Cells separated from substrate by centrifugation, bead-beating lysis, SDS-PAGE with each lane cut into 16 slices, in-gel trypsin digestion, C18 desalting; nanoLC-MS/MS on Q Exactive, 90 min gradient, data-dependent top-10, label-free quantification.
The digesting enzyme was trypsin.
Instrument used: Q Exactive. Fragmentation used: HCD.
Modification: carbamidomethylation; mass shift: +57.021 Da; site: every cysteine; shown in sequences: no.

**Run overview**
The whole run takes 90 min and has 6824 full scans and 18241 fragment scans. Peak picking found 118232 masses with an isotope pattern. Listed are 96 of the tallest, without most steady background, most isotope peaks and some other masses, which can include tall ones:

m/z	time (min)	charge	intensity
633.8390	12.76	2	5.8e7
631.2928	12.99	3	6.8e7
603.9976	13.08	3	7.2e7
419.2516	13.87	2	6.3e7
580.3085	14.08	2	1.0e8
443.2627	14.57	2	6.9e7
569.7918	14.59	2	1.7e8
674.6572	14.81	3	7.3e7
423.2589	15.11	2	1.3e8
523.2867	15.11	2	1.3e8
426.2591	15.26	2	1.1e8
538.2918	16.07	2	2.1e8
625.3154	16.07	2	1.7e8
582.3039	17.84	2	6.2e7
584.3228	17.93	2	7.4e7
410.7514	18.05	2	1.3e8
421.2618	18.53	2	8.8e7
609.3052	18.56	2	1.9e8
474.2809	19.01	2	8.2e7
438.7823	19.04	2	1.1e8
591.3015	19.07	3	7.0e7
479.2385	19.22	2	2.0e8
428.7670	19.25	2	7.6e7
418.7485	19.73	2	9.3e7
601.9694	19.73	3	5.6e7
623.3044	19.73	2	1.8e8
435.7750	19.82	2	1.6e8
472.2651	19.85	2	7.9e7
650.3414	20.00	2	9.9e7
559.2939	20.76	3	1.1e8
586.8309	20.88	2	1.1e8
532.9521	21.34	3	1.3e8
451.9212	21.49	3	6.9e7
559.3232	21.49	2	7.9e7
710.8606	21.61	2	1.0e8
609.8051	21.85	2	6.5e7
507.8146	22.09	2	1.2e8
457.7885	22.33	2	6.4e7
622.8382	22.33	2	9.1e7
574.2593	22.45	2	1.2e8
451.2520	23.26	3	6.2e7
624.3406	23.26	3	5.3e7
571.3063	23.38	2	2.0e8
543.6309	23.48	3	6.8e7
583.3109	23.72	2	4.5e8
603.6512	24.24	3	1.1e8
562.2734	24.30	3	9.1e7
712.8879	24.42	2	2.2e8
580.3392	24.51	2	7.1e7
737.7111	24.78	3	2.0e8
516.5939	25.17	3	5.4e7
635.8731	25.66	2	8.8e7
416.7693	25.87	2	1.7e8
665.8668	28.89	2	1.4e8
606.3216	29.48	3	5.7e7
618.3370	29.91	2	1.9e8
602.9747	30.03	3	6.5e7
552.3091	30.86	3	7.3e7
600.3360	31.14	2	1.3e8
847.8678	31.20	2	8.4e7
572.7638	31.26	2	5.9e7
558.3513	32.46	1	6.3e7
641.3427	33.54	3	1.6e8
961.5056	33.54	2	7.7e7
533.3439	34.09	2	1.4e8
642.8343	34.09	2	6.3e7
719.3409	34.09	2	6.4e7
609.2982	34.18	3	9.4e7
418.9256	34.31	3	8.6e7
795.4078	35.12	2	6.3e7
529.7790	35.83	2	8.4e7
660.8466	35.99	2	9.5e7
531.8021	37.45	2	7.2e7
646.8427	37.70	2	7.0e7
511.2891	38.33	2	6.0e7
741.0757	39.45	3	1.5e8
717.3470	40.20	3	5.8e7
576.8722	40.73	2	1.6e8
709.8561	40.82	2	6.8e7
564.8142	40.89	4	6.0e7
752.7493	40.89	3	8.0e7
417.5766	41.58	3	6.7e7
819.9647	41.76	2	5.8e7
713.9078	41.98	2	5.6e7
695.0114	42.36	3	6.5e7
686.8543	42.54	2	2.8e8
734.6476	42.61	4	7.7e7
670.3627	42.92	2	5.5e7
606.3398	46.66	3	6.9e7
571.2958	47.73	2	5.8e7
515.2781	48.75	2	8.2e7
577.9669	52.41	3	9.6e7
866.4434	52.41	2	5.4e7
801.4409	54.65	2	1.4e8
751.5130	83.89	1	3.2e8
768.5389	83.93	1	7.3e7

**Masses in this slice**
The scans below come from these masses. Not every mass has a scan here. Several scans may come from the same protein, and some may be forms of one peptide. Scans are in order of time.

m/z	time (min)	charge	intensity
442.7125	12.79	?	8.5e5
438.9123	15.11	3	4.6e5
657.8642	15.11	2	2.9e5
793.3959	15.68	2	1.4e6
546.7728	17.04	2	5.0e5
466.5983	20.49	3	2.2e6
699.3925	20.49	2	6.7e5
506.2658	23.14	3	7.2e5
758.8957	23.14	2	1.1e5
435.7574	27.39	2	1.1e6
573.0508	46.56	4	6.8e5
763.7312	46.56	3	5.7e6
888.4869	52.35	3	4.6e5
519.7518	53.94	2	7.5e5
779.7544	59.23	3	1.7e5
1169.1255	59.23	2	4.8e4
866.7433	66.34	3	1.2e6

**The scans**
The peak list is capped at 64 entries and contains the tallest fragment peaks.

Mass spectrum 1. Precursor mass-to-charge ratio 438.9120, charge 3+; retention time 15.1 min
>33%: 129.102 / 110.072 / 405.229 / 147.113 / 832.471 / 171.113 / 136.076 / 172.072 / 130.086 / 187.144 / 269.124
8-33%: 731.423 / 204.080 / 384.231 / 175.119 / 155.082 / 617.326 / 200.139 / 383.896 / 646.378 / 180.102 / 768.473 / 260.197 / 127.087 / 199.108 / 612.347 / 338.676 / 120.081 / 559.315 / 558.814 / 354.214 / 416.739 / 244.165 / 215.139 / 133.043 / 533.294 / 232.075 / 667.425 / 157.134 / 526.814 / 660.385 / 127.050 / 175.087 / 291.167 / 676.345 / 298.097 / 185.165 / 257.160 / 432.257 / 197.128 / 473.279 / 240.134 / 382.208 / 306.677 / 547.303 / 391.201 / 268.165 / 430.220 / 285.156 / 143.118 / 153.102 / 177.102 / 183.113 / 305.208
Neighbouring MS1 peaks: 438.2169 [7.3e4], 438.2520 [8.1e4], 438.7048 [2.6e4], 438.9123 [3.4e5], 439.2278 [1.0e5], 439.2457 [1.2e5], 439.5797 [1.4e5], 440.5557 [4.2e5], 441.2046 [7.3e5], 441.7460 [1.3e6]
Matched peaks: [(129.102, "y1-H2O"), (130.086, "y1-NH3"), (147.113, "y1"), (171.113, "a2"), (199.108, "b2"), (269.124, "internal PGN"), (285.156, "internal GNI"), (382.208, "internal PGNI"), (391.201, "y3"), (405.229, "y11³⁺"), (416.739, "y7²⁺"), (473.279, "y8²⁺"), (526.814, "y10-CH4SO²⁺"), (547.303, "y4"), (558.814, "y10²⁺"), (559.315, "y10²⁺ iso1"), (660.385, "y5"), (667.425, "y6-CH4SO"), (731.423, "y6"), (768.473, "y7-CH4SO"), (832.471, "y7")]
Proposed peptide: TPGNITAIRPM[+15.9949]K (firm)
Source protein: Cell shape-determining protein MreB (mreB, L7VH69, Thermoclostridium stercorarium)

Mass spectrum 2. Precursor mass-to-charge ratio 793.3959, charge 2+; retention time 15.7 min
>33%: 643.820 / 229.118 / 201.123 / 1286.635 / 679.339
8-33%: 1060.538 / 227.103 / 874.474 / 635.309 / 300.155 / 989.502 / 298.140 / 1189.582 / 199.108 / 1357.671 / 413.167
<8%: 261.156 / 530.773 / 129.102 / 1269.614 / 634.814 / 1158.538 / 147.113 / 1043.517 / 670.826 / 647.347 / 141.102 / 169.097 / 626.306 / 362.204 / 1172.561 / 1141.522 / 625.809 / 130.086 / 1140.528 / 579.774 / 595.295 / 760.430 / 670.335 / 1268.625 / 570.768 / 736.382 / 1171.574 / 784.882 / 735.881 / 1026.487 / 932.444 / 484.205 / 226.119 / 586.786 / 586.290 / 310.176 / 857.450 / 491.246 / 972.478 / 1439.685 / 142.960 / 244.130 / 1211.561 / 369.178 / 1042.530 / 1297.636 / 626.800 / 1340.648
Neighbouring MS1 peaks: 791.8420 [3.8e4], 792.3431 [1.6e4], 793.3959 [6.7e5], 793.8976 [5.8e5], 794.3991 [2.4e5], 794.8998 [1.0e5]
Matched peaks: no assignments
Proposed peptide: unassigned

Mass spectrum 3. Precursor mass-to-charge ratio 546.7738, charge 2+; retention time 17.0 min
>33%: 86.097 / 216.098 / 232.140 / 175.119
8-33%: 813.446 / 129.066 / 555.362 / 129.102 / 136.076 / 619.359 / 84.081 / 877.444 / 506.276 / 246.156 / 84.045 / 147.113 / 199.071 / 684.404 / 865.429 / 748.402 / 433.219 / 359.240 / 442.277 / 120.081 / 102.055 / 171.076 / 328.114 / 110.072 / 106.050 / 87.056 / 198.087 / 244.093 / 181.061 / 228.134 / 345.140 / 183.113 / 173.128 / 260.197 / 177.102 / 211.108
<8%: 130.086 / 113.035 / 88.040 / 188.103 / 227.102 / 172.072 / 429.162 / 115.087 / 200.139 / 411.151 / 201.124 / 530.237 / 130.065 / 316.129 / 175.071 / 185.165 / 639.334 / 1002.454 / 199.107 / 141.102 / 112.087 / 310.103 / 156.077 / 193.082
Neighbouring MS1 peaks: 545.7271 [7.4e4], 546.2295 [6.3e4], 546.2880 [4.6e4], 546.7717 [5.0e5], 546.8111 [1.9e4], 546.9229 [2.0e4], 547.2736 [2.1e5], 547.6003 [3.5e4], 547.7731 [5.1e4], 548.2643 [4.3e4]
Matched peaks: [(84.045, "E-H2O immonium"), (86.097, "L/I immonium"), (87.056, "N immonium"), (102.055, "E immonium"), (112.087, "R-NH3 immonium"), (175.119, "y1"), (188.103, "a2"), (198.087, "b2-H2O"), (199.071, "b2-NH3"), (216.098, "b2"), (246.156, "y2"), (328.114, "b3-NH3"), (345.140, "b3"), (359.240, "y3"), (442.277, "y4-CH4SO"), (506.276, "y4"), (555.362, "y5-CH4SO"), (619.359, "y5"), (684.404, "y6-CH4SO"), (748.402, "y6"), (813.446, "y7-CH4SO"), (877.444, "y7")]
Proposed peptide: TNEELM[+15.9949]IAR (firm)
Source protein: Acetate kinase (ackA, B5Y7W0, Coprothermobacter proteolyticus)

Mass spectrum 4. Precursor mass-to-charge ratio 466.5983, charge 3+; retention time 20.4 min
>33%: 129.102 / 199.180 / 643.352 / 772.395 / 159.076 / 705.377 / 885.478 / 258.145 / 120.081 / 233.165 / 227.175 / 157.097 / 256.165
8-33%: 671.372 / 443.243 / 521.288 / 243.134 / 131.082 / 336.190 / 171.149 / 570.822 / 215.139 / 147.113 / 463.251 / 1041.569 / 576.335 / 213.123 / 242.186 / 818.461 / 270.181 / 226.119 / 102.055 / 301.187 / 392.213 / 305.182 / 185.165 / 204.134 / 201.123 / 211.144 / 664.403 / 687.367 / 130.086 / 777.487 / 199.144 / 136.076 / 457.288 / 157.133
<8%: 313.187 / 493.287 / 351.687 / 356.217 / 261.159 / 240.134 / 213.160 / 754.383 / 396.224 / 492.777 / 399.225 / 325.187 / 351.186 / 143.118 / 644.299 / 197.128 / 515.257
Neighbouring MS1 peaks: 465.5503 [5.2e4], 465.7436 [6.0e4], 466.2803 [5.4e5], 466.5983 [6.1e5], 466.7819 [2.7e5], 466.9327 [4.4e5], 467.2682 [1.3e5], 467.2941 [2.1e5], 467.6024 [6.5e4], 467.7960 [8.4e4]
Matched peaks: [(102.055, "E immonium"), (129.102, "y1-H2O"), (130.086, "y1-NH3"), (131.082, "a2"), (147.113, "y1"), (159.076, "b2"), (204.134, "y2"), (240.134, "b3-H2O"), (256.165, "internal GVV"), (258.145, "b3"), (270.181, "internal GVL"), (301.187, "y3"), (313.187, "internal GVVG"), (396.224, "b5-H2O"), (399.225, "internal GVLE"), (443.243, "y8²⁺"), (457.288, "y4"), (492.777, "y9²⁺"), (521.288, "y10²⁺"), (570.822, "y11²⁺"), (643.352, "y6"), (754.383, "y7-H2O"), (772.395, "y7"), (885.478, "y8"), (1041.569, "y10")]
Proposed peptide: TGVVGVLEGERPGK (firm)
Source protein: Amidohydrolase (Cthe_2073, A3DH51, Acetivibrio thermocellus)

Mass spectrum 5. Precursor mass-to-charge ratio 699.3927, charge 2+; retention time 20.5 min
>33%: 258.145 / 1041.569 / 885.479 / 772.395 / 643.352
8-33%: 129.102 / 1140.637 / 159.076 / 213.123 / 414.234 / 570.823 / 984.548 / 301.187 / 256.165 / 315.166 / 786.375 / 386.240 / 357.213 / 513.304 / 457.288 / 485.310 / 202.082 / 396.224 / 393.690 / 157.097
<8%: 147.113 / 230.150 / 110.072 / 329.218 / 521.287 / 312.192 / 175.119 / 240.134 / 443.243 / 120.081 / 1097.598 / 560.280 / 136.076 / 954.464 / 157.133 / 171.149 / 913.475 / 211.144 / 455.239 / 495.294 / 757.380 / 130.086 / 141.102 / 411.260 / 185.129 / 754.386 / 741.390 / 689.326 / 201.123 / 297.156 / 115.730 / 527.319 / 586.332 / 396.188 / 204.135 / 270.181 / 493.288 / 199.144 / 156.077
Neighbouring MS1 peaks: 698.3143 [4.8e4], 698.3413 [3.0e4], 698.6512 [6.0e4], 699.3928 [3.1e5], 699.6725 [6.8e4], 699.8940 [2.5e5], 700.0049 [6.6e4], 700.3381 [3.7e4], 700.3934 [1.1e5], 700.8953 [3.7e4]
Same neutral mass as scan 4, at another charge and at about the same time. The peaks in common include that scan's y4, y6, y7, y8, y8²⁺, y10, y10²⁺ and y11²⁺.
Matched peaks: [(129.102, "y1-H2O"), (130.086, "y1-NH3"), (147.113, "y1"), (157.097, "internal GV"), (159.076, "b2"), (171.149, "internal VV-CO"), (199.144, "internal VV"), (204.135, "y2"), (230.150, "a3"), (240.134, "b3-H2O"), (256.165, "internal GVV"), (258.145, "b3"), (270.181, "internal GVL"), (301.187, "y3"), (329.218, "a4"), (357.213, "b4"), (386.240, "a5"), (396.224, "b5-H2O"), (414.234, "b5"), (443.243, "y8²⁺"), (457.288, "y4"), (485.310, "a6"), (495.294, "b6-H2O"), (513.304, "b6"), (521.287, "y10²⁺"), (570.823, "y11²⁺"), (586.332, "y5"), (643.352, "y6"), (754.386, "y7-H2O"), (772.395, "y7"), (885.479, "y8"), (984.548, "y9"), (1041.569, "y10"), (1097.598, "b11"), (1140.637, "y11")]
Proposed peptide: TGVVGVLEGERPGK (firm)
Source protein: Amidohydrolase (Cthe_2073, A3DH51, Acetivibrio thermocellus)

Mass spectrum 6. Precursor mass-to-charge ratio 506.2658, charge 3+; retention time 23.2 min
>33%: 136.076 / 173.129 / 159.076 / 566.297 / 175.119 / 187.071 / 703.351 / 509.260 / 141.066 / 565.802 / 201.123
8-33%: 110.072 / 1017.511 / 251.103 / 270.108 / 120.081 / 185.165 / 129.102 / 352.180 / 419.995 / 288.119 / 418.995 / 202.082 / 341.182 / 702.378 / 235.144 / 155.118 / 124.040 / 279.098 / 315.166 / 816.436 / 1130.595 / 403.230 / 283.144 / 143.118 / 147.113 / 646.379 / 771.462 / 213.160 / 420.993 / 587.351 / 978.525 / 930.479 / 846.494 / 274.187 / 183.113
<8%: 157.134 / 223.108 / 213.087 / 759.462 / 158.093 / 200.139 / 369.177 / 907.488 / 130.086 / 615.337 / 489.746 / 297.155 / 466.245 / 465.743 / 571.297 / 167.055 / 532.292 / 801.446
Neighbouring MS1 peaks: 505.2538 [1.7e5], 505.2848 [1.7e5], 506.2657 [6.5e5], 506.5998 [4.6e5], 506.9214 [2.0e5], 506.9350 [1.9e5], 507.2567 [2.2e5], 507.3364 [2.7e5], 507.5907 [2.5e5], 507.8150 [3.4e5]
Matched peaks: [(110.072, "H immonium"), (136.076, "Y immonium"), (158.093, "y1-NH3"), (159.076, "a2"), (173.129, "internal TV-CO"), (175.119, "y1"), (183.113, "internal TV-H2O"), (185.165, "internal VI-CO"), (187.071, "b2"), (201.123, "internal TV"), (202.082, "internal SN"), (213.160, "internal VI"), (270.108, "b3-H2O"), (288.119, "b3"), (297.155, "internal ISN-H2O"), (315.166, "internal ISN"), (352.180, "y5²⁺"), (369.177, "b4-H2O"), (403.230, "y3"), (465.743, "y7²⁺"), (466.245, "y7²⁺ iso1"), (509.260, "y8²⁺"), (565.802, "y9²⁺"), (566.297, "y4"), (615.337, "y10²⁺"), (703.351, "y5"), (816.436, "y6"), (930.479, "y7"), (1017.511, "y8"), (1130.595, "y9")]
Proposed peptide: GETVISNIHYIDR (firm)
Source protein: UDP-N-acetylglucosamine 1-carboxyvinyltransferase (murA3, L7VTM8, Thermoclostridium stercorarium)

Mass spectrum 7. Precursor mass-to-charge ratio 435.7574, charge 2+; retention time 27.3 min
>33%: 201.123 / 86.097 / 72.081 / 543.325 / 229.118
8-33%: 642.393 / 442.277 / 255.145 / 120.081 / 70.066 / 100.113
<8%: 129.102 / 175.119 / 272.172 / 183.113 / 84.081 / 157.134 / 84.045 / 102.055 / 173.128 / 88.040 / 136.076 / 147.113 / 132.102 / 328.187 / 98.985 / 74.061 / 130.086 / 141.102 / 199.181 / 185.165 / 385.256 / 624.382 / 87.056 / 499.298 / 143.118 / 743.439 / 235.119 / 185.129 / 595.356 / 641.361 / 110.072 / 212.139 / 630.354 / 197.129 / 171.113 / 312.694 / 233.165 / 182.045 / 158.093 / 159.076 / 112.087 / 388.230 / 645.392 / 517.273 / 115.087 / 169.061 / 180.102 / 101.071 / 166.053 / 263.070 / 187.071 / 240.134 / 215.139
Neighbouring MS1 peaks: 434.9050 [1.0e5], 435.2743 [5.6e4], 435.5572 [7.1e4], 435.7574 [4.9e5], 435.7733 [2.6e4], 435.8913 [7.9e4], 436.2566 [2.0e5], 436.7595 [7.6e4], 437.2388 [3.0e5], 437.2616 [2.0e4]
Matched peaks: [(70.066, "P immonium"), (72.081, "V immonium"), (74.061, "T immonium"), (86.097, "L/I immonium"), (88.040, "a1"), (112.087, "R-NH3 immonium"), (143.118, "internal GL-CO"), (158.093, "y1-NH3"), (159.076, "internal TG"), (171.113, "internal GL"), (175.119, "y1"), (201.123, "a2"), (229.118, "b2"), (255.145, "y2-NH3"), (272.172, "y2"), (312.694, "y6-H2O²⁺"), (328.187, "b3"), (385.256, "y3"), (442.277, "y4"), (543.325, "y5"), (624.382, "y6-H2O"), (642.393, "y6")]
Proposed peptide: DLVTGLPR (firm)
Source protein: Cell shape-determining protein MreB (mreB, L7VH69, Thermoclostridium stercorarium)

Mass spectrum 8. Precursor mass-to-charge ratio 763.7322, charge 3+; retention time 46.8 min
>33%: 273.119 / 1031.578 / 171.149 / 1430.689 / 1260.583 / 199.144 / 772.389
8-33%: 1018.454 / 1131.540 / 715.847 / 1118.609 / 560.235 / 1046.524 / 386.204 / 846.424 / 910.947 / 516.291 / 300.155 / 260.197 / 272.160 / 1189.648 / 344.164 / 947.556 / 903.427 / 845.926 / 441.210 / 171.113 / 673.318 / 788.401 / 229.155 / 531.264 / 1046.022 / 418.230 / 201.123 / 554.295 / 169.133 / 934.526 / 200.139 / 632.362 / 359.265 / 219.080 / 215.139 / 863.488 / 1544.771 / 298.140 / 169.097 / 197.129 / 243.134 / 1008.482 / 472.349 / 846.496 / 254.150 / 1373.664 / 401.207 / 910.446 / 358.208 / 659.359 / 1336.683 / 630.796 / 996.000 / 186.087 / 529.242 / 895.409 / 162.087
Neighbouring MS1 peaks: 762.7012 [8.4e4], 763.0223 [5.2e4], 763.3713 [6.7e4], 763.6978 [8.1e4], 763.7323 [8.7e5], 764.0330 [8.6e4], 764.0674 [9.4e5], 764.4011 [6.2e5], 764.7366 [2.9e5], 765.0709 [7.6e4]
Matched peaks: [(186.087, "internal GAG"), (254.150, "internal GPV"), (260.197, "y2"), (273.119, "b3"), (298.140, "internal PAE"), (344.164, "internal PVM[+15.9949]"), (358.208, "a4"), (359.265, "y3"), (386.204, "b4"), (472.349, "y4"), (516.291, "y9²⁺"), (554.295, "b6-H2O"), (560.235, "internal PAEFD"), (673.318, "internal PAEFDI"), (863.488, "y7"), (934.526, "y8"), (1031.578, "y9"), (1118.609, "y10"), (1189.648, "y11"), (1336.683, "y12")]
Proposed peptide: SGQISVGAGPVM[+15.9949]ASPAEFDIVIK (firm)
Source protein: Amidohydrolase (Cthe_2073, A3DH51, Acetivibrio thermocellus)

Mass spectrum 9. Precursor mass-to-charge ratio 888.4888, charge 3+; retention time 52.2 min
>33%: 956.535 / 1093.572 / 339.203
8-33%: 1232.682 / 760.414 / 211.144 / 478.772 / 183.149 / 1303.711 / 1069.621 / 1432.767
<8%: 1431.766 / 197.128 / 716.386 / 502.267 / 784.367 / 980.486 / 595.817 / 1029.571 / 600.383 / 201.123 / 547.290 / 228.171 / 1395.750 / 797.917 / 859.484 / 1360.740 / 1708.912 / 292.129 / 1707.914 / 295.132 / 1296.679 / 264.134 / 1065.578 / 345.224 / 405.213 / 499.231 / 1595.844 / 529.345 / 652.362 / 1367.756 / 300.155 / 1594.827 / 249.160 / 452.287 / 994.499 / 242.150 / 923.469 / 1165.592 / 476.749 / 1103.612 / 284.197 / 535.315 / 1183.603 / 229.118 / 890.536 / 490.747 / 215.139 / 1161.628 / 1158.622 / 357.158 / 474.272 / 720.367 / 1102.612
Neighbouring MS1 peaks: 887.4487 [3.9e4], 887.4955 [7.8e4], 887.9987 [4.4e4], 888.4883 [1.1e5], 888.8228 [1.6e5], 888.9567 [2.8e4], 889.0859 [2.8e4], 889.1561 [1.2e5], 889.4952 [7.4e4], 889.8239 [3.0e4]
Matched peaks: [(183.149, "internal IP-CO"), (197.128, "internal PV"), (211.144, "internal IP"), (242.150, "internal IQ"), (264.134, "internal QY-CO"), (284.197, "b3"), (292.129, "internal QY"), (339.203, "internal PIQ"), (345.224, "y3"), (357.158, "internal PVC"), (405.213, "internal IQY"), (452.287, "internal IPIQ"), (478.772, "y9²⁺"), (490.747, "b9²⁺"), (499.231, "internal PVCAA"), (502.267, "internal PIQY"), (529.345, "y5"), (535.315, "y10²⁺"), (547.290, "b10²⁺"), (595.817, "b11²⁺"), (600.383, "y6"), (652.362, "b12²⁺"), (716.386, "b13²⁺"), (720.367, "b7-CH4SO"), (760.414, "y7"), (784.367, "b7"), (797.917, "b14²⁺"), (859.484, "y8"), (956.535, "y9"), (980.486, "b9"), (1029.571, "b10-CH4SO"), (1065.578, "a10"), (1069.621, "y10"), (1093.572, "b10"), (1232.682, "y11"), (1303.711, "b12"), (1360.740, "y12"), (1431.766, "b13"), (1432.767, "b13 iso1"), (1594.827, "b14"), (1707.914, "b15"), (1708.912, "b15 iso1")]
Proposed peptide: VAIM[+15.9949]TDHPVIPIQYLPVCAALAVR (firm)
Source protein: Amidohydrolase (TEPIRE1_0538, F4LVB2, Tepidanaerobacter acetatoxydans)

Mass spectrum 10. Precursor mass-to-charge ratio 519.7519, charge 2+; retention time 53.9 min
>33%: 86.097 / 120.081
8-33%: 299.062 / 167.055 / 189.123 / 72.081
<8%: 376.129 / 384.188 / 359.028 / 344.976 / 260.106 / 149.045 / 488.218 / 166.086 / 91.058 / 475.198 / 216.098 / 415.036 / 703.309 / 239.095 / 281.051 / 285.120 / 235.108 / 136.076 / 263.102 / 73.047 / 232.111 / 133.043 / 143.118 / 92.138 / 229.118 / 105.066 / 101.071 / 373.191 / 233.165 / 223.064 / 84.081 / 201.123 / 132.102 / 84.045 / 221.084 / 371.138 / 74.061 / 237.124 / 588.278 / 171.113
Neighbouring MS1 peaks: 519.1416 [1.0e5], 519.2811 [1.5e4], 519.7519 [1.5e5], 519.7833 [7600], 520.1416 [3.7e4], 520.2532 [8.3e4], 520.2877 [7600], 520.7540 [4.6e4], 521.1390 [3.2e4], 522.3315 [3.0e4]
Matched peaks: [(72.081, "V immonium"), (84.045, "Q-NH3 immonium"), (86.097, "L/I immonium"), (101.071, "Q immonium"), (120.081, "F immonium"), (133.043, "C(cam) immonium"), (171.113, "y2-H2O"), (189.123, "y2"), (201.123, "internal LD-CO"), (216.098, "b2"), (229.118, "internal LD"), (232.111, "internal CV-CO"), (235.108, "internal DF-CO"), (260.106, "internal CV"), (263.102, "internal DF"), (373.191, "internal CVL"), (376.129, "b3"), (475.198, "b4"), (488.218, "internal CVLD"), (588.278, "b5"), (703.309, "b6")]
Proposed peptide: SQCVLDFLG (fair)
Source protein: Amidohydrolase (Cthe_2073, A3DH51, Acetivibrio thermocellus), if the peptide is right

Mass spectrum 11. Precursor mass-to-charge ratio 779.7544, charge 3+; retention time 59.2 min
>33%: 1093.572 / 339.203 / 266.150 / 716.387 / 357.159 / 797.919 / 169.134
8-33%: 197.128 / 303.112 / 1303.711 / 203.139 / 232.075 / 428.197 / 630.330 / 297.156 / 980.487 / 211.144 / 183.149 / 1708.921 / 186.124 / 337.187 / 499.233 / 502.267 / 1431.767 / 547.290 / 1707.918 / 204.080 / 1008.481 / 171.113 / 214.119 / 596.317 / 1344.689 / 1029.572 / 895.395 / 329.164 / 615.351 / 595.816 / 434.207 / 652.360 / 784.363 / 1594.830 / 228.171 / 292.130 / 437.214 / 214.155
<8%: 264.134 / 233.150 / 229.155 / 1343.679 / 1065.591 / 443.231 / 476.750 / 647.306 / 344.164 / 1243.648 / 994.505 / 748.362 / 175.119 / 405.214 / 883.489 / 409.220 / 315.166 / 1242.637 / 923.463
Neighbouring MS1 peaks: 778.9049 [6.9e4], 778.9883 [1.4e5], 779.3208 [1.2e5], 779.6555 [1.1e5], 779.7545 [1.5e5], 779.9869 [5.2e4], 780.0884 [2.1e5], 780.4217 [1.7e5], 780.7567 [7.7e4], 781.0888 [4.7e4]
Relative to scan 9, the neutral mass is about 326.20 Da lighter. Recurring here: that scan's b11²⁺, b12, b12²⁺, b13, b13²⁺, b14, b14²⁺ and b15. Moved by the same mass: scan 9's y5 to 203.139 (y2 here), y7 to 434.207 (y4 here), y9 to 630.330 (y6 here).
Matched peaks: [(171.113, "b2"), (203.139, "y2"), (303.112, "internal CAA"), (339.203, "internal PIQ"), (357.159, "internal PVC"), (405.214, "internal IQY"), (428.197, "internal PVCA"), (434.207, "y4"), (499.233, "internal PVCAA"), (502.267, "internal PIQY"), (547.290, "b10²⁺"), (595.816, "b11²⁺"), (596.317, "b11²⁺ iso1"), (615.351, "internal PIQYL"), (630.330, "y6"), (647.306, "b6"), (652.360, "b12²⁺"), (716.387, "b13²⁺"), (784.363, "b7"), (797.919, "b14²⁺"), (980.487, "b9"), (1029.572, "b10-CH4SO"), (1093.572, "b10"), (1303.711, "b12"), (1431.767, "b13"), (1594.830, "b14"), (1707.918, "b15"), (1708.921, "b15 iso1")]
Proposed peptide: VAIM[+15.9949]TDHPVIPIQYLPVCAAL (firm)
Source protein: Amidohydrolase (TEPIRE1_0538, F4LVB2, Tepidanaerobacter acetatoxydans)

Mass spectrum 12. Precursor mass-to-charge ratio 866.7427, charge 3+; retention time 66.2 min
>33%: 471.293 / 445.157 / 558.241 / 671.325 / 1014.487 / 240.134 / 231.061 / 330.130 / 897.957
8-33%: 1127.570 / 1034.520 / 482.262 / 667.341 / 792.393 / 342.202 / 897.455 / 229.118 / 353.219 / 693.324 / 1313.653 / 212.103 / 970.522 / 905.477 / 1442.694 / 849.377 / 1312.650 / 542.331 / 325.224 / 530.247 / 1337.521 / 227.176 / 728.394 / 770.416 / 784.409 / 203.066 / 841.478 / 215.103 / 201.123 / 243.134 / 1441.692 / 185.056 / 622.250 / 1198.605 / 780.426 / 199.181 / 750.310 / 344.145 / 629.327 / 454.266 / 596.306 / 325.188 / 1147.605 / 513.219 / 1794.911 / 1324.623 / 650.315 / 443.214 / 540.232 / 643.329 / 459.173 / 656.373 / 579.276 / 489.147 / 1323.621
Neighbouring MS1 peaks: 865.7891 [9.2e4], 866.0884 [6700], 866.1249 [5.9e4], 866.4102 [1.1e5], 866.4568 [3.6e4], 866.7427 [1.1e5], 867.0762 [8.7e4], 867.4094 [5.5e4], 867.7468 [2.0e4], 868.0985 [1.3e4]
Matched peaks: no assignments
Proposed peptide: unidentified

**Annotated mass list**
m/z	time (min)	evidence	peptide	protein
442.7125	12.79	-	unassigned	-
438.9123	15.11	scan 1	TPGNITAIRPM[+15.9949]K	mreB
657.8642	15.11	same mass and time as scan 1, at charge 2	TPGNITAIRPM[+15.9949]K	mreB
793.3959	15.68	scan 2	unassigned	-
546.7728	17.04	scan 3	TNEELM[+15.9949]IAR	ackA
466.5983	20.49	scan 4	TGVVGVLEGERPGK	Amidohydrolase (A3DH51)
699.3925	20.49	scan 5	TGVVGVLEGERPGK	Amidohydrolase (A3DH51)
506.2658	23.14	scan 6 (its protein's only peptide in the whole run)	GETVISNIHYIDR	murA3 (rests on one peptide)
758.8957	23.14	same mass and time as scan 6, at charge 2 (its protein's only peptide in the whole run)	GETVISNIHYIDR	murA3 (rests on one peptide)
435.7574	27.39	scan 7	DLVTGLPR	mreB
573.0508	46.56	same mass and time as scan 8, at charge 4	SGQISVGAGPVM[+15.9949]ASPAEFDIVIK	Amidohydrolase (A3DH51)
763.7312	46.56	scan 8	SGQISVGAGPVM[+15.9949]ASPAEFDIVIK	Amidohydrolase (A3DH51)
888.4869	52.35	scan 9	VAIM[+15.9949]TDHPVIPIQYLPVCAALAVR	Amidohydrolase (F4LVB2)
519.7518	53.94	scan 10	SQCVLDFLG (uncertain)	Amidohydrolase (A3DH51), if the peptide is right
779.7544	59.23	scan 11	VAIM[+15.9949]TDHPVIPIQYLPVCAAL	Amidohydrolase (F4LVB2)
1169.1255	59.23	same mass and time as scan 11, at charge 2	VAIM[+15.9949]TDHPVIPIQYLPVCAAL	Amidohydrolase (F4LVB2)
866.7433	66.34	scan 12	unassigned	-

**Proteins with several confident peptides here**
- Scans 1 and 7: 2 peptides of Cell shape-determining protein MreB (mreB, L7VH69, Thermoclostridium stercorarium). These scans cover residues 55-66 and 228-235 of its 338 residues.
- Scans 4, 5 and 8: 2 peptides of Amidohydrolase (Cthe_2073, A3DH51, Acetivibrio thermocellus). These scans cover residues 59-72 and 173-195 of its 393 residues. Scan 10 may belong here too.
- Scans 9 and 11: 2 peptides of Amidohydrolase (TEPIRE1_0538, F4LVB2, Tepidanaerobacter acetatoxydans). These scans cover residues 298-321 of its 387 residues.